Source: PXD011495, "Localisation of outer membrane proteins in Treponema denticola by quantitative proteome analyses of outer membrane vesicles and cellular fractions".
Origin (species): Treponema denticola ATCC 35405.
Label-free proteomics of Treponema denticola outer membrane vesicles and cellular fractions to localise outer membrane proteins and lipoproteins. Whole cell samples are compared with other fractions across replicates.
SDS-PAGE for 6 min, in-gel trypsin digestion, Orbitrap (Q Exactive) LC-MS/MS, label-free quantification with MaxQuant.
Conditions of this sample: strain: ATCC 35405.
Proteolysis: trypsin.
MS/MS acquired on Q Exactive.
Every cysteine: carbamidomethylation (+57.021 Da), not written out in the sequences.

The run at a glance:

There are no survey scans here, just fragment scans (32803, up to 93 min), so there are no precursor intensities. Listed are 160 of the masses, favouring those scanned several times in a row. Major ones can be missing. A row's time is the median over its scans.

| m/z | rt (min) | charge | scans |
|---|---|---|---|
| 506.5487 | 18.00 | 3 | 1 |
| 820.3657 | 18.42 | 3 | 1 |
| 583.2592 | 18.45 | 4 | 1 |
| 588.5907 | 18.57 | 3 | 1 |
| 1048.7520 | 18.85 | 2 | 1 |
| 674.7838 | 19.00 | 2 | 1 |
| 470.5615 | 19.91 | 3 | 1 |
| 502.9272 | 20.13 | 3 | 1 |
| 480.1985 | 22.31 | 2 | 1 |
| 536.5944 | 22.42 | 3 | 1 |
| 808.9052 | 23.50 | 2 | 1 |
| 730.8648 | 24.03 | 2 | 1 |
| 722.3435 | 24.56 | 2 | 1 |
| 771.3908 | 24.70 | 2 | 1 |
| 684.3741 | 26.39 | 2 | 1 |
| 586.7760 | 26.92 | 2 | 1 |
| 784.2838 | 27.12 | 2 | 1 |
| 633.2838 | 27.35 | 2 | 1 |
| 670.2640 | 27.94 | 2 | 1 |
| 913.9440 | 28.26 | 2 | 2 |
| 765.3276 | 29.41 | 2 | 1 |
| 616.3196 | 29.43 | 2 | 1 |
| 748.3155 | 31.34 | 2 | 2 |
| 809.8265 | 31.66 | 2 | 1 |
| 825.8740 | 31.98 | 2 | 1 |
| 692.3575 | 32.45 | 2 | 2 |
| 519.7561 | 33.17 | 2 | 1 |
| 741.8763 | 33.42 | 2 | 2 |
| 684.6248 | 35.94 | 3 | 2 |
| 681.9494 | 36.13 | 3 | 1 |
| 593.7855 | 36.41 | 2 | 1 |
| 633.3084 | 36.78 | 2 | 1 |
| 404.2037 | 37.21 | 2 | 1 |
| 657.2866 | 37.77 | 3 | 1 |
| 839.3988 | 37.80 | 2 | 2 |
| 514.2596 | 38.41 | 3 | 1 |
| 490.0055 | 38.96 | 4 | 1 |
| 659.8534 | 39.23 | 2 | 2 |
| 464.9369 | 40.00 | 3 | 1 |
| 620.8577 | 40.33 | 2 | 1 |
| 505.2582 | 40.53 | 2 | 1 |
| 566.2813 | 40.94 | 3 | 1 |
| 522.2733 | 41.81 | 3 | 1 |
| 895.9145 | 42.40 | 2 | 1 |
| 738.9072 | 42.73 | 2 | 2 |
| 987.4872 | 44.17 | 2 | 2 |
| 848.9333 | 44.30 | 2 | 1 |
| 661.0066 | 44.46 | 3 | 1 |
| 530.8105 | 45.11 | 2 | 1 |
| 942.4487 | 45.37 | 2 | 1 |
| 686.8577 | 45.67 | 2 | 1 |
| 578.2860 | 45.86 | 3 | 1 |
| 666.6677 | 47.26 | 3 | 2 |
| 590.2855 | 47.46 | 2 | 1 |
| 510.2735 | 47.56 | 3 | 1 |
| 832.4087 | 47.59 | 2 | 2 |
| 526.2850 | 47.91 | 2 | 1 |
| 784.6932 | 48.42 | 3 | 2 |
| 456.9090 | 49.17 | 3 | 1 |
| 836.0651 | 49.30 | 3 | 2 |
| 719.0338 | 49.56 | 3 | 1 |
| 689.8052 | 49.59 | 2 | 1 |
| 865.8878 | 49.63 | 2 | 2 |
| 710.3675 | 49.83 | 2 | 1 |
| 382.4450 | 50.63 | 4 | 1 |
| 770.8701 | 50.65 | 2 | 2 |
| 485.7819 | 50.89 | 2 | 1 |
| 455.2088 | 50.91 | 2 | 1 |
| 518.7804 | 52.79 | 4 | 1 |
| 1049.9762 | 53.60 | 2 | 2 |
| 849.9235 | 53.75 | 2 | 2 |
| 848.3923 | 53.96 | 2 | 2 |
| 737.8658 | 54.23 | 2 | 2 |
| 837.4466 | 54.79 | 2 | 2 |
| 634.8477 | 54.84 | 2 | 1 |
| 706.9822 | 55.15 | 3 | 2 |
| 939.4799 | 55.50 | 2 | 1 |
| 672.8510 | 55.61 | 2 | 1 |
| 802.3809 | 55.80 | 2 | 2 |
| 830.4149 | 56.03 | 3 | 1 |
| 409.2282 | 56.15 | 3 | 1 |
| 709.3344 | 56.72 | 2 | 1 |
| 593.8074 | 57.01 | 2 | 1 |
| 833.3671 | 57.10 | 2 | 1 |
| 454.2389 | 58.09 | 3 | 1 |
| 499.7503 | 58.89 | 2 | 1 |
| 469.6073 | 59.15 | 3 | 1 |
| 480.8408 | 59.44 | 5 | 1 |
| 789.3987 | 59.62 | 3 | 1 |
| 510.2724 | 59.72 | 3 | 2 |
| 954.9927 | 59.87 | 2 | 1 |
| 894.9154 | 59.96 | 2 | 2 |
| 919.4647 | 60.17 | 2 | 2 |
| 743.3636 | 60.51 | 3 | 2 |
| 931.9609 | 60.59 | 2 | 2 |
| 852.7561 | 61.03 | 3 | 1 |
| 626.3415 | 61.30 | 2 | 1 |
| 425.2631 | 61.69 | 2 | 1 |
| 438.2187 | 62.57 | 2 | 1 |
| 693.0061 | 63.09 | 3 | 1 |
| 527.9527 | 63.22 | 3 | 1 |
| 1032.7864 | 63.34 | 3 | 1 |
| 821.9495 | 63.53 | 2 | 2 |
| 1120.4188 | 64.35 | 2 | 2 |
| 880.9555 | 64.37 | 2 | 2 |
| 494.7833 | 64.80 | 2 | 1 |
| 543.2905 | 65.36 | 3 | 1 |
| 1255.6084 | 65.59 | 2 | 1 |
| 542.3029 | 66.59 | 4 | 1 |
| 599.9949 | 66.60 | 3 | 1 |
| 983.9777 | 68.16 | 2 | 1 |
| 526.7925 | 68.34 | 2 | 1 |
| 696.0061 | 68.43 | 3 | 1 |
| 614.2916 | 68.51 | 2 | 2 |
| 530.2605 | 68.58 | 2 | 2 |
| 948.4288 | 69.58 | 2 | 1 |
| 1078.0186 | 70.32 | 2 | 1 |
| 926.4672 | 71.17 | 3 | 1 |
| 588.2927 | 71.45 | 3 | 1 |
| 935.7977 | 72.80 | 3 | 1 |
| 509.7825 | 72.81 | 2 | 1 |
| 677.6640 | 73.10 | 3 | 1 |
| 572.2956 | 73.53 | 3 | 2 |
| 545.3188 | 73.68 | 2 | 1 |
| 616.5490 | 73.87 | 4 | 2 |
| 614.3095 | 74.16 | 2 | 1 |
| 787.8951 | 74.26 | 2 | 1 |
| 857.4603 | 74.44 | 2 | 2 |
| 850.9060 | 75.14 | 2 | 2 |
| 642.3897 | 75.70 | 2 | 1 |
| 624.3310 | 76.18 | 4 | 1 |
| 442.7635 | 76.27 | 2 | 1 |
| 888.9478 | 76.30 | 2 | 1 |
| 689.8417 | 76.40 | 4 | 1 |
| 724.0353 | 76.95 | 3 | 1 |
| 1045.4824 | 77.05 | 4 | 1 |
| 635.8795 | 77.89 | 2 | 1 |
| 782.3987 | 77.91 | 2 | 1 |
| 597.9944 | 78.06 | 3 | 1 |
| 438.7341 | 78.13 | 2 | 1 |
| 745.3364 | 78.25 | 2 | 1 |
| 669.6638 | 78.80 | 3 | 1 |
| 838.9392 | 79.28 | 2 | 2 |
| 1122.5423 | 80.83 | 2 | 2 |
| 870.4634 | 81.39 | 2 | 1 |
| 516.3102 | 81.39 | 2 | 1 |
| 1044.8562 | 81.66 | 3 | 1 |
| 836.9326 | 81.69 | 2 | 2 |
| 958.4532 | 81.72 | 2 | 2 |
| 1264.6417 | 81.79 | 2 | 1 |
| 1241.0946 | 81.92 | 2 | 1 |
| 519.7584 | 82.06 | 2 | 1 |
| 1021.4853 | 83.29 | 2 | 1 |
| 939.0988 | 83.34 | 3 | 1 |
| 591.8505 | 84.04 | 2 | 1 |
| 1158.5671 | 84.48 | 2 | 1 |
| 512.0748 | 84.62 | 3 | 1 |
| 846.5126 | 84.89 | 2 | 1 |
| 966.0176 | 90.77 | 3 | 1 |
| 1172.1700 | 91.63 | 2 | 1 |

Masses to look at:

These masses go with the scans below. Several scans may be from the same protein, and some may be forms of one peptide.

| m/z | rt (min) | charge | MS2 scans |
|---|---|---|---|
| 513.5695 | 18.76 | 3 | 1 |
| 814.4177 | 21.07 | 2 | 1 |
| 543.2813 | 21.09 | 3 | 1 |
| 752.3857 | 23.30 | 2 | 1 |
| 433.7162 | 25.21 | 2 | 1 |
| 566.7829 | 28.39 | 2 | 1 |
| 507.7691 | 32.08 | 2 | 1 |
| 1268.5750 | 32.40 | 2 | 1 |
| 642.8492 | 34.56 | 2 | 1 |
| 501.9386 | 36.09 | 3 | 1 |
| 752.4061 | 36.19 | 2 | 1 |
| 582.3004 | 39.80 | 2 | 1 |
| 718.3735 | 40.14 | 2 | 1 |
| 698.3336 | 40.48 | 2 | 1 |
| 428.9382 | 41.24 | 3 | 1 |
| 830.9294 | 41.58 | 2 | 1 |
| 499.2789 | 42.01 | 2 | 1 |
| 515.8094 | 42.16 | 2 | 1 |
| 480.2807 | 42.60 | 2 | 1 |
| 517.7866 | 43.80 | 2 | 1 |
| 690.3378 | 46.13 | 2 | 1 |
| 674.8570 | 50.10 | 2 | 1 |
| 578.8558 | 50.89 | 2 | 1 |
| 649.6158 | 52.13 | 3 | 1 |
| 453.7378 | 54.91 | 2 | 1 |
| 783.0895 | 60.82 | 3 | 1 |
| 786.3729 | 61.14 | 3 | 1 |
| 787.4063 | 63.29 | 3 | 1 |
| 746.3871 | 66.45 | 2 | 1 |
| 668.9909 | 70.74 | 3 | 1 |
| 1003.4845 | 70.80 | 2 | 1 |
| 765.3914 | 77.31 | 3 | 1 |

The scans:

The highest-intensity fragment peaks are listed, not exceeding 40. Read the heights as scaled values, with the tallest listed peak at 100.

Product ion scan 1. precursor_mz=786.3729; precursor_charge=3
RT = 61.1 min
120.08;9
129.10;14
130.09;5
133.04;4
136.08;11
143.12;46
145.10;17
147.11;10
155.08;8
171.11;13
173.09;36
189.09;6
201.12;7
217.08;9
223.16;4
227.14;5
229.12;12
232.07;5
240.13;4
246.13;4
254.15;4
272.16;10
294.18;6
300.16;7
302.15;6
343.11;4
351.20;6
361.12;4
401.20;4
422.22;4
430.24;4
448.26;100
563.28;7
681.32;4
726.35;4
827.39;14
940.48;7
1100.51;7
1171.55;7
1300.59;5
Labelled peaks:
mz,ion
120.08,F immonium
129.10,y1-H2O
130.09,y1-NH3
143.12,a2
147.11,y1
171.11,b2
240.13,b3-H2O
422.22,y4
Potential peptides:
* GISELDVHIDNQTESFM[Oxidation]SSTK selected as M+3, uncertain

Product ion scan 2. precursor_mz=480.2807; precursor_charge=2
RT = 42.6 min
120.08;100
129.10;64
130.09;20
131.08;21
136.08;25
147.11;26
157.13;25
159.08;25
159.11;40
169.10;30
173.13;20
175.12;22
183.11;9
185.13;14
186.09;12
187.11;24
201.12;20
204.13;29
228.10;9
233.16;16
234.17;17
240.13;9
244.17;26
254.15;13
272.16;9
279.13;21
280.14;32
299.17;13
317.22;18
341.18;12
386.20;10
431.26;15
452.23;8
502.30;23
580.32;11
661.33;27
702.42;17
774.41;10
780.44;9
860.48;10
Labelled peaks:
mz,ion
129.10,y1-H2O
130.09,y1-NH3
147.11,y1
159.11,a2
169.10,b2-H2O
187.11,b2
204.13,y2
240.13,b3-H2O
254.15,internal ASL-H2O
272.16,internal ASL
299.17,internal LAN
317.22,y3
386.20,internal SLAN
431.26,y4
502.30,y5
702.42,y7
860.48,y9
Potential peptides:
* VSASLANIGK, secure

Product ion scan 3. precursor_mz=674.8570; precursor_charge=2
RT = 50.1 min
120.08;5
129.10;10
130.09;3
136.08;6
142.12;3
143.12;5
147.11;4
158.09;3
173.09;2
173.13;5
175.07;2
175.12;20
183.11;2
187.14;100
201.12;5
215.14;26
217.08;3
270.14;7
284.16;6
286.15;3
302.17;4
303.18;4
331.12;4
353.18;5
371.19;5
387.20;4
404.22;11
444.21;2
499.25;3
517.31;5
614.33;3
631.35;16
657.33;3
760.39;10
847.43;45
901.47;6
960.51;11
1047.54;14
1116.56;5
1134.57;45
Labelled peaks:
mz,ion
158.09,y1-NH3
173.13,internal LS-CO
175.07,internal SS
175.12,y1
183.11,internal LS-H2O
187.14,a2
201.12,internal LS
215.14,b2
217.08,internal SE
284.16,b3-H2O
286.15,y2-NH3
302.17,b3
303.18,y2
331.12,internal SEN
371.19,b4-H2O
387.20,y3-NH3
404.22,y3
444.21,internal LSEN
517.31,y4
614.33,y5-NH3
631.35,y5
760.39,y6
847.43,y7
960.51,y8
1047.54,y9
1116.56,y10-H2O
1134.57,y10
Potential peptides:
* TLSSLSENITQR, secure

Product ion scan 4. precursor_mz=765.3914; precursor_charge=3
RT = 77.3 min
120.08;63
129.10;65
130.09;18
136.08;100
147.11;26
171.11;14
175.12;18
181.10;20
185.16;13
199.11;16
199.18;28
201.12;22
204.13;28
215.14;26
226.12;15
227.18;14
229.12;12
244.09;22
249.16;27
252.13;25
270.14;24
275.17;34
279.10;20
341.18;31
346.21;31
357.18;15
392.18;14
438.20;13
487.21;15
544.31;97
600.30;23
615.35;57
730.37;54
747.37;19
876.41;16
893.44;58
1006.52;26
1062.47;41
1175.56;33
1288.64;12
Labelled peaks:
mz,ion
120.08,F immonium
129.10,y1-H2O
130.09,y1-NH3
136.08,Y immonium
147.11,y1
171.11,internal GL
181.10,internal PT-H2O
199.11,internal PT
199.18,internal LI-CO
201.12,internal DL-CO
204.13,y2
226.12,b2-H2O
227.18,internal LI
229.12,internal DL
244.09,internal GAD
252.13,internal APT-H2O
270.14,internal APT
275.17,y3
279.10,internal YD
341.18,internal APTA
346.21,y4
357.18,y8-NH3 2+
392.18,internal IYD
487.21,b5
544.31,y6
600.30,b6
615.35,y7
730.37,y8
747.37,b7
876.41,b8
893.44,y9
1006.52,y10
1062.47,b10
1175.56,b11
1288.64,b12
Potential peptides:
* DKGADLFEEGLIIYDAPTAAGK, secure

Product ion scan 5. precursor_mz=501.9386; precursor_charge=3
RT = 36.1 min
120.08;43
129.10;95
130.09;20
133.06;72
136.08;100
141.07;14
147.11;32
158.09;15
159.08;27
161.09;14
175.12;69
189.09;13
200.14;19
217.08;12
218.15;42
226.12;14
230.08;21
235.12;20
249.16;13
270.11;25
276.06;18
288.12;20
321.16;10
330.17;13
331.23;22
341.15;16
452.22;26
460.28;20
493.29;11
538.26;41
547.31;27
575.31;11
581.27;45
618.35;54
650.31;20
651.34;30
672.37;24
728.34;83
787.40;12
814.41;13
Labelled peaks:
mz,ion
129.10,y1-H2O
130.09,y1-NH3
147.11,y1
200.14,y2-H2O
218.15,y2
331.23,y3
547.31,y5
618.35,y6
787.40,b8
Potential peptides:
* VNKETASGVASEIAK, secure

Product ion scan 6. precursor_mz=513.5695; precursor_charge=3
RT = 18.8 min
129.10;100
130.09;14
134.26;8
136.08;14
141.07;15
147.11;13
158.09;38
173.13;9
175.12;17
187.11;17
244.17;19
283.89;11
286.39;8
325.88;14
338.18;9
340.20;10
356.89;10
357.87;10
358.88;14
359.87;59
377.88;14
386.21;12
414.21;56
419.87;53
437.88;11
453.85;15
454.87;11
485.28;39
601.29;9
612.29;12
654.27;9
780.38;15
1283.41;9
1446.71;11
Labelled peaks: no ion series assigned
Potential peptides: unassigned

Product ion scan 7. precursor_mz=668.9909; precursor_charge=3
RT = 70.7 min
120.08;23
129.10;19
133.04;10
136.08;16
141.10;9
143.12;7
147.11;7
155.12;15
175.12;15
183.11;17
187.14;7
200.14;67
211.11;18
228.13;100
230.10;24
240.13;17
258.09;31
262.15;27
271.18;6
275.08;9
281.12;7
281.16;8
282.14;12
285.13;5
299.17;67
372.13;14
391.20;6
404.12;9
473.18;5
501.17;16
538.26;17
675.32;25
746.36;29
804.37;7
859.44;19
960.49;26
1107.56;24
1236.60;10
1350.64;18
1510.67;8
Labelled peaks:
mz,ion
120.08,F immonium
133.04,C(cam) immonium
175.12,y1
200.14,a2
211.11,b2-NH3
228.13,b2
230.10,internal PC-CO
258.09,internal PC
262.15,y2
271.18,a3
275.08,internal CN
281.16,b3-H2O
282.14,b3-NH3
285.13,internal HF
299.17,b3
372.13,internal PCN
404.12,internal CNE
501.17,internal PCNE
538.26,y4
675.32,y5
746.36,y6
804.37,y13 2+
859.44,y7
960.49,y8
1107.56,y9
1236.60,y10
1350.64,y11
1510.67,y12
Potential peptides:
* NLAVPCNEFTLAHFESR, secure

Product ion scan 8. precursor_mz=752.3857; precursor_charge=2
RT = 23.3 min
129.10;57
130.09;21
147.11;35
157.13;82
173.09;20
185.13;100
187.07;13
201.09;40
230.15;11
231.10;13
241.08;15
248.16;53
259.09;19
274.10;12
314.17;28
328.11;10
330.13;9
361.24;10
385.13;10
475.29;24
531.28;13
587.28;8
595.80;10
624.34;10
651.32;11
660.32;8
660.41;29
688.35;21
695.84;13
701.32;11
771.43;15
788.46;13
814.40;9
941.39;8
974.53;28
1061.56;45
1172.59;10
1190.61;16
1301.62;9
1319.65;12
Labelled peaks:
mz,ion
129.10,y1-H2O
130.09,y1-NH3
147.11,y1
157.13,a2
173.09,internal AE-CO
185.13,b2
187.07,internal GE
201.09,internal AE
230.15,y2-H2O
231.10,internal EE-CO
241.08,internal EE-H2O
248.16,y2
259.09,internal EE
274.10,internal ESG
314.17,b3
330.13,internal AEE
361.24,y3
475.29,y4
531.28,y10 2+
595.80,y11 2+
651.32,y12-H2O 2+
660.32,y12 2+
695.84,y13 2+
771.43,y7-NH3
788.46,y7
974.53,y9
1061.56,y10
1172.59,y11-H2O
1190.61,y11
1319.65,y12
Potential peptides:
* LAEESGEQGKNITK, secure

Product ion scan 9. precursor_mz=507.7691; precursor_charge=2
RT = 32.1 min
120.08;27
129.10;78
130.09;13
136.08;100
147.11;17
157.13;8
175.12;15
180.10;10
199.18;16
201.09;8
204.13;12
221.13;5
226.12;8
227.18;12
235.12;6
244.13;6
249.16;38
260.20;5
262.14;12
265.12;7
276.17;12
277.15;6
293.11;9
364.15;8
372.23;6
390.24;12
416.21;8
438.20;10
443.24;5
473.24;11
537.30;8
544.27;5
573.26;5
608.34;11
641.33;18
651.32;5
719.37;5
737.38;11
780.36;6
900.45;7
Labelled peaks:
mz,ion
129.10,y1-H2O
130.09,y1-NH3
147.11,y1
199.18,a2
204.13,y2
227.18,b2
416.21,y4
473.24,y5
544.27,y6
641.33,y7
Potential peptides:
* ILM[Oxidation]PAGPN[Deamidated]GK, secure
Probably mixed in: LYEAFKDK (2+), giving y2 262.14, y3 390.24, y4 537.30, y5 608.34, y6 737.38, y7 900.45

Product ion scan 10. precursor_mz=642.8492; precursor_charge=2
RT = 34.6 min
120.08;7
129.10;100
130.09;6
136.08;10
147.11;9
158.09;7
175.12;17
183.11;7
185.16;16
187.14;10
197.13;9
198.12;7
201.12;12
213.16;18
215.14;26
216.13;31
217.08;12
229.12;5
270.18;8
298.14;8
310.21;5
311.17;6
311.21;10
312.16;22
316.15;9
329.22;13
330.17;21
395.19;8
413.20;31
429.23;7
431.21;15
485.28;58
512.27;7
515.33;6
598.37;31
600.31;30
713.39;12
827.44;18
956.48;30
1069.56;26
Labelled peaks:
mz,ion
158.09,y1-NH3
175.12,y1
198.12,b2-H2O
216.13,b2
311.17,internal GVGP
311.21,b3-H2O
485.28,y5
600.31,y6
713.39,y7
827.44,y8
956.48,y9
1069.56,y10
Potential peptides:
* SKIENLN[Deamidated]GVGPR, secure

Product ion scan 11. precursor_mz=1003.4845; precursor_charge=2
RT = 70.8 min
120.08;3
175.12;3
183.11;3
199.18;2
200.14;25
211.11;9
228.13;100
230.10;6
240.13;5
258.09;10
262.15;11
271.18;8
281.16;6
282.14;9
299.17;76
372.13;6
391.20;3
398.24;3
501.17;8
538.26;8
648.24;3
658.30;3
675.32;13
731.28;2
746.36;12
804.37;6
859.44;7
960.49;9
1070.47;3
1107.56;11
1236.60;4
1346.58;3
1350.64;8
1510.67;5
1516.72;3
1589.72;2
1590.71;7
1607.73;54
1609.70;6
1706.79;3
Labelled peaks:
mz,ion
120.08,F immonium
175.12,y1
200.14,a2
211.11,b2-NH3
228.13,b2
230.10,internal PC-CO
258.09,internal PC
262.15,y2
271.18,a3
281.16,b3-H2O
282.14,b3-NH3
299.17,b3
372.13,internal PCN
391.20,y3
398.24,b4
501.17,internal PCNE
538.26,y4
648.24,internal PCNEF
658.30,y5-NH3
675.32,y5
746.36,y6
804.37,y13 2+
859.44,y7
960.49,y8
1107.56,y9
1236.60,y10
1350.64,y11
1510.67,y12
1589.72,y13-H2O
1590.71,y13-NH3
1607.73,y13
1706.79,y14
Potential peptides:
* NLAVPCNEFTLAHFESR selected as M+1, secure

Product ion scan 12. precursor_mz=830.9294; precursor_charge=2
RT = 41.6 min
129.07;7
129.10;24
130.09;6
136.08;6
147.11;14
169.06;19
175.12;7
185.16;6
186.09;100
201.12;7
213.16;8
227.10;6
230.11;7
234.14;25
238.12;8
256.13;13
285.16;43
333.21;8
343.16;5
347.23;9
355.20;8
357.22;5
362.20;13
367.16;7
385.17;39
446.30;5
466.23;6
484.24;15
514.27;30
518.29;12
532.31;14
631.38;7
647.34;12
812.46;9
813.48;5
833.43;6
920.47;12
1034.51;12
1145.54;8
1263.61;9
Labelled peaks:
mz,ion
129.10,y1-H2O
130.09,y1-NH3
147.11,y1
169.06,b2-NH3
185.16,internal VL-CO
186.09,b2
213.16,internal VL
230.11,internal TQ
234.14,y2
285.16,b3
333.21,y3
343.16,internal VEN
518.29,y5
647.34,y6
833.43,y8
920.47,y9
1034.51,y10
1145.54,y11-NH3
1263.61,y12
Potential peptides:
* GQVLTQNSSVENAVSK, secure

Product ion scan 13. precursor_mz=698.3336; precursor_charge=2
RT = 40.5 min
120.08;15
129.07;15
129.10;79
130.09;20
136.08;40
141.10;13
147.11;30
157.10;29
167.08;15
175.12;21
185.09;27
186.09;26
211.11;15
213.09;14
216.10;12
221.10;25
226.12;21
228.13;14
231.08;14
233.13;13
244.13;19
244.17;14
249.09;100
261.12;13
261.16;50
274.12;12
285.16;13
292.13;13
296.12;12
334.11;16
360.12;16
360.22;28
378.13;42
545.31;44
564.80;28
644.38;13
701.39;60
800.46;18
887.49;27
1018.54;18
Labelled peaks:
mz,ion
129.10,y1-H2O
130.09,y1-NH3
147.11,y1
157.10,internal VG
185.09,b2-CH4SO
186.09,internal GQ
221.10,a2
228.13,internal QV
231.08,b2-H2O
244.13,y2-NH3
249.09,b2
261.16,y2
285.16,internal VGQ
360.12,b3-H2O
360.22,y3
378.13,b3
545.31,y5
644.38,y6
701.39,y7
800.46,y8
887.49,y9
1018.54,y10
Potential peptides:
* M[Oxidation]TEMSVGVGQVNK, secure

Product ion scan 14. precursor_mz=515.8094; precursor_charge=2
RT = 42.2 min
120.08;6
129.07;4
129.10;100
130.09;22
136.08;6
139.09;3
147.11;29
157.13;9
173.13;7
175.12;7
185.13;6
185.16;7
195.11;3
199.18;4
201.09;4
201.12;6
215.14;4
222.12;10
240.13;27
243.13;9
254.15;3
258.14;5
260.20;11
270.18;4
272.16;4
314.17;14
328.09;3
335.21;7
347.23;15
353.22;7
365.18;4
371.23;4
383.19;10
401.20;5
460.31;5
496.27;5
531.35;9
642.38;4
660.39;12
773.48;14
Labelled peaks:
mz,ion
129.10,y1-H2O
130.09,y1-NH3
147.11,y1
240.13,b2-H2O
254.15,internal ALS-H2O
258.14,b2
260.20,y2
272.16,internal ALS
314.17,internal LEA
347.23,y3
353.22,b3-H2O
371.23,b3
401.20,internal EALS
460.31,y4
531.35,y5
642.38,y6-H2O
660.39,y6
773.48,y7
Potential peptides:
* EKLEALSIK, secure

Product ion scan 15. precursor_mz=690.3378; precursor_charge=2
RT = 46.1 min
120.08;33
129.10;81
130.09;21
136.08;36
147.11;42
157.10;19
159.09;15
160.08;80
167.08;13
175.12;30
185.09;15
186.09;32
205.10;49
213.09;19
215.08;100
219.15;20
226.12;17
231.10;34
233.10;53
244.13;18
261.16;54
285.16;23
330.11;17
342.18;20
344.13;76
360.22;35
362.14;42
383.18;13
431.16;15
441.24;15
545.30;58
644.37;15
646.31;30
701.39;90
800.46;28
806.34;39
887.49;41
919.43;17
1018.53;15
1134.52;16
Against scan 13, the neutral mass is about 15.99 Da lighter. Shared peaks include that scan's y2, y3, y5, y6, y7, y8, y9 and y10. Moved by the same mass: scan 13's b2 to 233.10, b3 to 362.14.
Labelled peaks:
mz,ion
129.10,y1-H2O
130.09,y1-NH3
147.11,y1
157.10,internal VG
186.09,internal GQ
205.10,a2
213.09,internal TE-H2O
215.08,b2-H2O
231.10,internal TE
233.10,b2
244.13,y2-NH3
261.16,y2
285.16,internal VGQ
342.18,internal QVN
344.13,b3-H2O
360.22,y3
362.14,b3
545.30,y5
644.37,y6
701.39,y7
800.46,y8
887.49,y9
1018.53,y10
Potential peptides:
* MTEMSVGVGQVNK, secure

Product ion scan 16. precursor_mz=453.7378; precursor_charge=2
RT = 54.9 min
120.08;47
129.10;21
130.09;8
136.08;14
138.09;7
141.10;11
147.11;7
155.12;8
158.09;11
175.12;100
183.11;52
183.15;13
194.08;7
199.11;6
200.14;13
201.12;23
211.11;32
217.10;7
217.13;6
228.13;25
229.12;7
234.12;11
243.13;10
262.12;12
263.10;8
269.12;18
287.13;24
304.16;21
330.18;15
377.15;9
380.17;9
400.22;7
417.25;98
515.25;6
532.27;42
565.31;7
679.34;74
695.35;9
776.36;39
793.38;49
Labelled peaks:
mz,ion
120.08,F immonium
158.09,y1-NH3
175.12,y1
200.14,a2
201.12,internal DI-CO
211.11,b2-NH3
228.13,b2
229.12,internal DI
234.12,internal NF-CO
243.13,internal IE
262.12,internal NF
263.10,internal FD
287.13,y2-NH3
304.16,y2
377.15,internal NFD
400.22,y3-NH3
417.25,y3
515.25,y4-NH3
532.27,y4
679.34,y5
776.36,y6-NH3
793.38,y6
Potential peptides:
* LNFDIER, secure

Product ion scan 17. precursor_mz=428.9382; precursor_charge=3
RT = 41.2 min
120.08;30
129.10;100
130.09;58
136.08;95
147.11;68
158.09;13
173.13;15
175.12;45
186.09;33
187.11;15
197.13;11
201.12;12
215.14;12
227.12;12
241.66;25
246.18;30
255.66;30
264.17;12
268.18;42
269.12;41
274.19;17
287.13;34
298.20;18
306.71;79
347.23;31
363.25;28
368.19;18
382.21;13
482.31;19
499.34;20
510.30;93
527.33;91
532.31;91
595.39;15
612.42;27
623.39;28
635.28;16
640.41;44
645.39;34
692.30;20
Labelled peaks:
mz,ion
129.10,y1-H2O
130.09,y1-NH3
147.11,y1
158.09,internal GQ-CO
173.13,internal TV-CO
186.09,internal GQ
201.12,internal TV
246.18,y2
255.66,b4-NH3 2+
264.17,b4 2+
268.18,b2-NH3
269.12,internal GQT-H2O
287.13,internal GQT
347.23,y3
510.30,b4-NH3
527.33,b4
532.31,y5
612.42,a5
623.39,b5-NH3
640.41,b5
645.39,y6
Potential peptides:
* KRIEILGQTVK, secure

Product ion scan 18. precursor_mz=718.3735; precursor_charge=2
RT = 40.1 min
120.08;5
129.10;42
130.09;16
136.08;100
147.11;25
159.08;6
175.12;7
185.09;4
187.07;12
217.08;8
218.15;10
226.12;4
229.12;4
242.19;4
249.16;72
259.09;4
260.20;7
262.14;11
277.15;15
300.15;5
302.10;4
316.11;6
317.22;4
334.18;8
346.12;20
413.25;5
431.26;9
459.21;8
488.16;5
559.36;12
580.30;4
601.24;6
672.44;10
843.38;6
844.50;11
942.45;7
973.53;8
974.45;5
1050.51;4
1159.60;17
Labelled peaks:
mz,ion
129.10,y1-H2O
130.09,y1-NH3
136.08,Y immonium
147.11,y1
159.08,internal GE-CO
187.07,internal GE
218.15,y2
229.12,internal DI
242.19,internal IK
249.16,a2
259.09,internal EE
277.15,b2
300.15,internal LGE
302.10,internal EGD
316.11,internal GEE
317.22,y3
334.18,b3
413.25,y4-H2O
431.26,y4
559.36,y5
580.30,y11 2+
672.44,y6
844.50,y8
973.53,y9
1159.60,y11
Potential peptides:
* YLGEEGDIKNVAK, secure

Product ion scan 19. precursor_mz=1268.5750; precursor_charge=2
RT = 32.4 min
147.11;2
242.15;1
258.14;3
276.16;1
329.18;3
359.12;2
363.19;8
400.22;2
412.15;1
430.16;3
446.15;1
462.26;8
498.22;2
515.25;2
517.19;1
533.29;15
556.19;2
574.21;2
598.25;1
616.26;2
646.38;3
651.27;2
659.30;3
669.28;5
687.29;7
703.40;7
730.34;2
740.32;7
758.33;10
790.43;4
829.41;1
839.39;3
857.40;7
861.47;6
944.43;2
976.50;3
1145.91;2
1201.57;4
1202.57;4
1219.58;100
Labelled peaks: no ion series assigned
Potential peptides: none found

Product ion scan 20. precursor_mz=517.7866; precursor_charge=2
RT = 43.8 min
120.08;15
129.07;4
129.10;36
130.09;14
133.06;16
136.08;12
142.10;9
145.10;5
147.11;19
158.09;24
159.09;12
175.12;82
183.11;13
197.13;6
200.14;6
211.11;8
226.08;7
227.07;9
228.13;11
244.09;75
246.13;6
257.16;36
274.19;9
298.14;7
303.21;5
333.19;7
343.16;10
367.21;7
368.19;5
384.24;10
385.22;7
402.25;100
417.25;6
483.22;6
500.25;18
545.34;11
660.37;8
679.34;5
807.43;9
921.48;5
Relative to scan 16, this peptide measures about 128.10 Da heavier. Shared peaks include that scan's b2. Moved by the same mass: that scan's y1 to 303.21 (y2 here), y3 to 545.34 (y4 here), y4 to 660.37 (y5 here), y5 to 807.43 (y6 here), y6 to 921.48 (y7 here).
Labelled peaks:
mz,ion
120.08,F immonium
129.10,y1-H2O
130.09,y1-NH3
147.11,y1
200.14,a2
211.11,b2-NH3
228.13,b2
303.21,y2
545.34,y4
660.37,y5
807.43,y6
921.48,y7
Potential peptides:
* LNFDIERK, secure

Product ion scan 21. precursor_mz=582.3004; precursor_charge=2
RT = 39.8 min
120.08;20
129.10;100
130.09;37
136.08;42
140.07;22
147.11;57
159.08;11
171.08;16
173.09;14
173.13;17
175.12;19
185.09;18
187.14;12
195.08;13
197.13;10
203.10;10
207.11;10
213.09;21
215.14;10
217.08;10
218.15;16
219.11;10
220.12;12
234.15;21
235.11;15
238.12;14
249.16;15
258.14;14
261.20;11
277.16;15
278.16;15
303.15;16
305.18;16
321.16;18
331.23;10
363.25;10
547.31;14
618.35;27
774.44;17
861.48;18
Labelled peaks:
mz,ion
129.10,y1-H2O
130.09,y1-NH3
147.11,y1
203.10,a2
213.09,b2-H2O
218.15,y2
258.14,internal VAS
331.23,y3
547.31,y5
618.35,y6
774.44,y8
861.48,y9
Potential peptides:
* ETASGVASEIAK selected as M+1, secure

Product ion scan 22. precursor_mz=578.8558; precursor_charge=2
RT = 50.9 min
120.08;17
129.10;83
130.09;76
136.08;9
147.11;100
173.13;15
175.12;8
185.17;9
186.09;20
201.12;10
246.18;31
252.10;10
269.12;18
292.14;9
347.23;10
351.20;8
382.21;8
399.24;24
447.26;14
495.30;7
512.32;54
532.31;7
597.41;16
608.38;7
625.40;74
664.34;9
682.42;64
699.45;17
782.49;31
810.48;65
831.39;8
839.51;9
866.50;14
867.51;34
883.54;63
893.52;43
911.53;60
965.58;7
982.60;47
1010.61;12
Relative to scan 17, this peptide measures about 128.10 Da lighter. Shared peaks include scan 17's y1, y2, y3 and y5. Shifted by that mass: scan 17's b4 to 399.24 (b3 here), b5 to 512.32 (b4 here).
Labelled peaks:
mz,ion
129.10,y1-H2O
130.09,y1-NH3
147.11,y1
173.13,internal TV-CO
186.09,internal GQ
201.12,internal TV
246.18,y2
347.23,y3
382.21,b3-NH3
399.24,b3
447.26,b8-H2O 2+
495.30,b4-NH3
512.32,b4
532.31,y5
597.41,a5
608.38,b5-NH3
625.40,b5
682.42,b6
782.49,a7
810.48,b7
883.54,a8
893.52,b8-H2O
911.53,b8
982.60,a9
1010.61,b9
Potential peptides:
* RIEILGQTVK, secure

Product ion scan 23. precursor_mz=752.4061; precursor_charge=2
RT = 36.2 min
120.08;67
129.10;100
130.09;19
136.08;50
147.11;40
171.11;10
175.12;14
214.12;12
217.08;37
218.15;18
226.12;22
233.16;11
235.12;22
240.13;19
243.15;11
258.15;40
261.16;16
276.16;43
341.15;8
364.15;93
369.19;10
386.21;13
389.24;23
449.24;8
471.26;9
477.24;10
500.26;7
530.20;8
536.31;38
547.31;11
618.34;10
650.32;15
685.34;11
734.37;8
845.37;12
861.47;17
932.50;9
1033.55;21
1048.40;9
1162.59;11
The same neutral mass as scan 5, at another charge and at about the same time. The peaks in common include that scan's y1, y2, y5 and y6.
Labelled peaks:
mz,ion
129.10,y1-H2O
130.09,y1-NH3
147.11,y1
214.12,b2
218.15,y2
471.26,b4
547.31,y5
618.34,y6
861.47,y9
932.50,y10
1033.55,y11
1162.59,y12
Potential peptides:
* VNKETASGVASEIAK, secure

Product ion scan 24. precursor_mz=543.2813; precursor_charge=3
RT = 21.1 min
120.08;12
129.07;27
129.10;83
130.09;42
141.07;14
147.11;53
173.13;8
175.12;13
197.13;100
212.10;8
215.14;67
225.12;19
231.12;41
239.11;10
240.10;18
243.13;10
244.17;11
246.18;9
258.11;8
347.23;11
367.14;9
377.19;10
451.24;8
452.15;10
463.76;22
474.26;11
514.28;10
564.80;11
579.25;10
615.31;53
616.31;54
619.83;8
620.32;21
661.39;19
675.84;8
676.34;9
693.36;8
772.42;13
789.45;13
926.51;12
Labelled peaks:
mz,ion
129.10,y1-H2O
130.09,y1-NH3
147.11,y1
215.14,a2
225.12,b2-H2O
243.13,b2
246.18,y2
347.23,y3
451.24,internal HQGK
463.76,y8 2+
514.28,y9 2+
564.80,y10 2+
619.83,y11-H2O 2+
620.32,y11-NH3 2+
661.39,y6
693.36,y12 2+
772.42,y7-NH3
789.45,y7
926.51,y8
Potential peptides:
* ELEQTTHQGKETVK, secure

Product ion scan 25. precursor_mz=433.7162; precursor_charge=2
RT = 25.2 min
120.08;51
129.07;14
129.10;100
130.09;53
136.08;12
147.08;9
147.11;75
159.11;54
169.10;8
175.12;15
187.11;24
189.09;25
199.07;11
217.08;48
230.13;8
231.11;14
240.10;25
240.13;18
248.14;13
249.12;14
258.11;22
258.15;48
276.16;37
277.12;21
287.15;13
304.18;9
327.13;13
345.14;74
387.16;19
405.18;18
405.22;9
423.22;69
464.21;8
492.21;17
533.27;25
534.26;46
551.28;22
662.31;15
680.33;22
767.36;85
Labelled peaks:
mz,ion
120.08,F immonium
129.10,y1-H2O
130.09,y1-NH3
147.11,y1
159.11,a2
169.10,b2-H2O
187.11,b2
189.09,internal SE-CO
199.07,internal SE-H2O
217.08,internal SE
249.12,internal FE-CO
258.15,y2-H2O
276.16,y2
277.12,internal FE
327.13,internal SEQ-H2O
345.14,internal SEQ
387.16,internal EQF-H2O
405.18,internal EQF
423.22,y3
492.21,internal SEQF
533.27,y4-H2O
534.26,y4-NH3
551.28,y4
662.31,y5-H2O
680.33,y5
767.36,y6
Potential peptides:
* VSEQFEK, secure

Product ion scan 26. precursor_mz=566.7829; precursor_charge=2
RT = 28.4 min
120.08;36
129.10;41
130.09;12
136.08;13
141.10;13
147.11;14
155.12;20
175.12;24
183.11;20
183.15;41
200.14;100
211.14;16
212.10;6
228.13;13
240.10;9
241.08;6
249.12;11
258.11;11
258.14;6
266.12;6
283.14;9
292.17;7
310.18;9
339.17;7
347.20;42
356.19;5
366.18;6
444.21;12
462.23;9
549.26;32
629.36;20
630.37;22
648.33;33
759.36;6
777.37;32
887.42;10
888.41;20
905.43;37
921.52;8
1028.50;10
Labelled peaks:
mz,ion
175.12,y1
200.14,a2
228.13,b2
240.10,internal QE-H2O
258.11,internal QE
339.17,b3-NH3
347.20,y3
356.19,b3
462.23,y4
549.26,y5
648.33,y6
759.36,y7-H2O
777.37,y7
888.41,y8-NH3
905.43,y8
Potential peptides:
* NIQEVSDTAR, secure

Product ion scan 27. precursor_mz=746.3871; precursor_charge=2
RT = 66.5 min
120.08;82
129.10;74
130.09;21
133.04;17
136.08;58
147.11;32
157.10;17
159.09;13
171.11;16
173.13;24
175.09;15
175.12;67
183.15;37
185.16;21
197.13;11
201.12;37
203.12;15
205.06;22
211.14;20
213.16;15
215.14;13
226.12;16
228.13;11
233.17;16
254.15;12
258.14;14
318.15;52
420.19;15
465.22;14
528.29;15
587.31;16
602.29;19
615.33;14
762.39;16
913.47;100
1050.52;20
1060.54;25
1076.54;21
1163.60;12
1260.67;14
Labelled peaks: no ion series assigned
Potential peptides: no reliable match

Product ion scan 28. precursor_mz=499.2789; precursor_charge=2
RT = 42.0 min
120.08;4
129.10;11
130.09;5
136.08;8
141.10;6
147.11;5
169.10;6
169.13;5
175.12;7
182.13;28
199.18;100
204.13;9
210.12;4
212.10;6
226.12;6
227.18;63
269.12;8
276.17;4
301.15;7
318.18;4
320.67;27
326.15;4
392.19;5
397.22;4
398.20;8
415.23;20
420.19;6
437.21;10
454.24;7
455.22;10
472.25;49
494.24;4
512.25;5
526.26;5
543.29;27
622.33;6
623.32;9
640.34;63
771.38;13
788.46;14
Against scan 9, this peptide measures about 16.98 Da lighter. The peaks in common include that scan's b2, y1 and y2.
Labelled peaks:
mz,ion
129.10,y1-H2O
130.09,y1-NH3
141.10,internal PA-CO
147.11,y1
169.10,internal PA
199.18,a2
204.13,y2
212.10,internal PN
226.12,internal PAG
227.18,b2
269.12,internal GPN
301.15,y3-NH3
318.18,y3
320.67,y7 2+
326.15,internal GPNG
397.22,y4-H2O
398.20,y4-NH3
415.23,y4
437.21,internal PAGPN
455.22,y5-NH3
472.25,y5
494.24,internal PAGPNG
526.26,y6-NH3
543.29,y6
623.32,y7-NH3
640.34,y7
771.38,y8
Potential peptides:
* ILMPAGPNGK, secure

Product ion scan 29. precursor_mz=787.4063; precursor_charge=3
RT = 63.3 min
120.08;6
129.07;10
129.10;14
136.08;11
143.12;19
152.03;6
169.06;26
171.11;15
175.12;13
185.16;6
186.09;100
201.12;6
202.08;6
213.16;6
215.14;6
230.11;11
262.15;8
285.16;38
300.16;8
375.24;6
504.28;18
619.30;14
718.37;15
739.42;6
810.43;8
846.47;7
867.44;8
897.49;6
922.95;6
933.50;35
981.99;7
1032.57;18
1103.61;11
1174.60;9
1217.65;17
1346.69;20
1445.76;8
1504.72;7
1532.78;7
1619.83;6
Against scan 12, this peptide measures about 699.35 Da heavier. The peaks in common include that scan's b2 and b3. Shifted by that mass: scan 12's y1 to 846.47 (y7 here), y2 to 933.50 (y8 here), y3 to 1032.57 (y9 here), y5 to 1217.65 (y11 here), y6 to 1346.69 (y12 here).
Labelled peaks:
mz,ion
143.12,internal AV-CO
169.06,b2-NH3
171.11,internal AV
175.12,y1
185.16,internal VL-CO
186.09,b2
201.12,internal IS
202.08,internal NS
213.16,internal VL
215.14,internal LT
230.11,internal TQ
262.15,y2
285.16,b3
375.24,y3
504.28,y4
619.30,y5
718.37,y6
846.47,y7
867.44,y16 2+
922.95,y17-NH3 2+
933.50,y8
981.99,y18 2+
1032.57,y9
1103.61,y10
1217.65,y11
1346.69,y12
1445.76,y13
1532.78,y14
1619.83,y15
Potential peptides:
* GQVLTQNSSVENAVSKVDEISR, secure

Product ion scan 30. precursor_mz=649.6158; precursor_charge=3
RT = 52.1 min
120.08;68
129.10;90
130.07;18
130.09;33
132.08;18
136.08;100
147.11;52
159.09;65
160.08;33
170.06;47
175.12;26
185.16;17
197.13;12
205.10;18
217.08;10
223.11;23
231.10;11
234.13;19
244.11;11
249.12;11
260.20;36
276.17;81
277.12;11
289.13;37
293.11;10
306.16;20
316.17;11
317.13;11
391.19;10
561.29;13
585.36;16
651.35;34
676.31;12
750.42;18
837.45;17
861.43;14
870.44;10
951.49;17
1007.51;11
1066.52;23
Labelled peaks:
mz,ion
120.08,F immonium
129.10,y1-H2O
130.09,y1-NH3
136.08,Y immonium
147.11,y1
159.09,W immonium
260.20,y2
306.16,a2
561.29,y5
676.31,y6
861.43,y8
Potential peptides:
* WFESYEEDGKDGEDIK, probable

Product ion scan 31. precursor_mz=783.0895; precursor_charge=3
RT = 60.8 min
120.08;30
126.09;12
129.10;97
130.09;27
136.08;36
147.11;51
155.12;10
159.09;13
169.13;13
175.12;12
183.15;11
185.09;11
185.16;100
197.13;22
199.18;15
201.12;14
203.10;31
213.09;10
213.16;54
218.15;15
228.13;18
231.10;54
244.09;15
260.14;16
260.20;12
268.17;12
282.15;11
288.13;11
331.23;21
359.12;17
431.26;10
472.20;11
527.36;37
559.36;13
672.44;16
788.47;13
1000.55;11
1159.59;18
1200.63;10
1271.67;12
Labelled peaks:
mz,ion
129.10,y1-H2O
130.09,y1-NH3
136.08,Y immonium
147.11,y1
185.16,a2
201.12,y2-NH3
213.16,b2
218.15,y2
359.12,internal NED
431.26,y4
472.20,internal LNED
559.36,y5
672.44,y6
1159.59,y11
Potential peptides:
* VILNEDVKYLGEEGDIKNVAK selected as M+1, probable

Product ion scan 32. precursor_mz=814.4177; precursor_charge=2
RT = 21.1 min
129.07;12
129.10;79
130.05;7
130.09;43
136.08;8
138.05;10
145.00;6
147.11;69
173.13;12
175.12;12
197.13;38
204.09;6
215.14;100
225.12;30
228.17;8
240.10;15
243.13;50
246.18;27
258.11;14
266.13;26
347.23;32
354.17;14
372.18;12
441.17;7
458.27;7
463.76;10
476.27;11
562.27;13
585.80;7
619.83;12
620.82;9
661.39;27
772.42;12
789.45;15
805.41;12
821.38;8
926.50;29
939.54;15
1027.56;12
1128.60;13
Same neutral mass as scan 24, in a different charge state and at about the same time. The peaks in common include scan 24's b2, y1, y2, y3, y6, y7, y8 and y8 2+.
Labelled peaks:
mz,ion
129.10,y1-H2O
130.09,y1-NH3
147.11,y1
215.14,a2
225.12,b2-H2O
228.17,y2-H2O
240.10,internal EQ-H2O
243.13,b2
246.18,y2
258.11,internal EQ
266.13,internal HQ
347.23,y3
354.17,b3-H2O
372.18,b3
458.27,y4-H2O
463.76,y8 2+
476.27,y4
619.83,y11-H2O 2+
661.39,y6
772.42,y7-NH3
789.45,y7
805.41,precursor-H2O 2+
821.38,b7-H2O
926.50,y8
1027.56,y9
1128.60,y10
Potential peptides:
* ELEQTTHQGKETVK, secure

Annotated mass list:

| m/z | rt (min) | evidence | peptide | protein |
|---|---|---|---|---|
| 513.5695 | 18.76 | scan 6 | unlabelled | - |
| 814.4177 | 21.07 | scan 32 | ELEQTTHQGKETVK | Methyl-accepting chemotaxis protein (Q73NU8) |
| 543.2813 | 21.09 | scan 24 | ELEQTTHQGKETVK | Methyl-accepting chemotaxis protein (Q73NU8) |
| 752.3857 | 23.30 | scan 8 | LAEESGEQGKNITK | Methyl-accepting chemotaxis protein (Q73NU8) |
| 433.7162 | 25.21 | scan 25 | VSEQFEK | Methyl-accepting chemotaxis protein (Q73NU8) |
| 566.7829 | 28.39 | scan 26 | NIQEVSDTAR | Methyl-accepting chemotaxis protein (Q73NU8) |
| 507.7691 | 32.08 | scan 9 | ILM[Oxidation]PAGPN[Deamidated]GK | rplI |
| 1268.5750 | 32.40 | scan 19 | unlabelled | - |
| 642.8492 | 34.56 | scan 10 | SKIENLN[Deamidated]GVGPR | Methyl-accepting chemotaxis protein (Q73NU8) |
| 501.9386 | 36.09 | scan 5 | VNKETASGVASEIAK | Methyl-accepting chemotaxis protein (Q73NU8) |
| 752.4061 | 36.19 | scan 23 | VNKETASGVASEIAK | Methyl-accepting chemotaxis protein (Q73NU8) |
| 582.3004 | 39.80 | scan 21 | ETASGVASEIAK selected as M+1 | Methyl-accepting chemotaxis protein (Q73NU8) |
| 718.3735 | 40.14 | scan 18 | YLGEEGDIKNVAK | rplI |
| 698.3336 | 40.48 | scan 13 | M[Oxidation]TEMSVGVGQVNK | Methyl-accepting chemotaxis protein (Q73NU8) |
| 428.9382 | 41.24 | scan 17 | KRIEILGQTVK | rplI |
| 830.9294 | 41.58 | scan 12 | GQVLTQNSSVENAVSK | Methyl-accepting chemotaxis protein (Q73NU8) |
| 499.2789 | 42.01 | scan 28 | ILMPAGPNGK | rplI |
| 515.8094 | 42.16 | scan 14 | EKLEALSIK | rplI |
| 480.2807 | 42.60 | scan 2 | VSASLANIGK | Methyl-accepting chemotaxis protein (Q73NU8) |
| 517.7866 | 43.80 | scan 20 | LNFDIERK | rplI |
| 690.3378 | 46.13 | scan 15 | MTEMSVGVGQVNK | Methyl-accepting chemotaxis protein (Q73NU8) |
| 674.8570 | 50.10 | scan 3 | TLSSLSENITQR | Methyl-accepting chemotaxis protein (Q73NU8) |
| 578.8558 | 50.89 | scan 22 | RIEILGQTVK | rplI |
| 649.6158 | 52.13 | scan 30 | WFESYEEDGKDGEDIK | Methyl-accepting chemotaxis protein (Q73NU8) |
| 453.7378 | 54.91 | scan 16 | LNFDIER | rplI |
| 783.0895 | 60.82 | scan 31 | VILNEDVKYLGEEGDIKNVAK selected as M+1 | rplI |
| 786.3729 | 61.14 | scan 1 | GISELDVHIDNQTESFM[Oxidation]SSTK selected as M+3 (uncertain) | Methyl-accepting chemotaxis protein (Q73NU8), if the peptide is right |
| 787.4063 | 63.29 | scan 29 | GQVLTQNSSVENAVSKVDEISR | Methyl-accepting chemotaxis protein (Q73NU8) |
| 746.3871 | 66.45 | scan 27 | unlabelled | - |
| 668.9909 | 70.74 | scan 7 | NLAVPCNEFTLAHFESR | rplI |
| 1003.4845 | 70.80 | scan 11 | NLAVPCNEFTLAHFESR selected as M+1 | rplI |
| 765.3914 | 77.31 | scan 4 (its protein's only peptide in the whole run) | DKGADLFEEGLIIYDAPTAAGK | Flavodoxin (Q73RC7) (rests on one peptide) |

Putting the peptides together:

- Scans 2, 3, 5, 8, 10, 12, 13, 15, 21, 23, 24, 25, 26, 29, 30 and 32: 13 peptides of Methyl-accepting chemotaxis protein (TDE_1054, Q73NU8). These scans cover residues 76-91, 354-363, 398-419, 465-478, 539-552, 559-577 and 640-689 of its 692 residues. Scan 1 may belong here too.
- Scans 7, 9, 11, 14, 16, 17, 18, 20, 22, 28 and 31: 9 peptides of Large ribosomal subunit protein bL9 (rplI, Q73M35). These scans cover residues 3-23, 34-50, 70-88 and 105-122 of its 199 residues.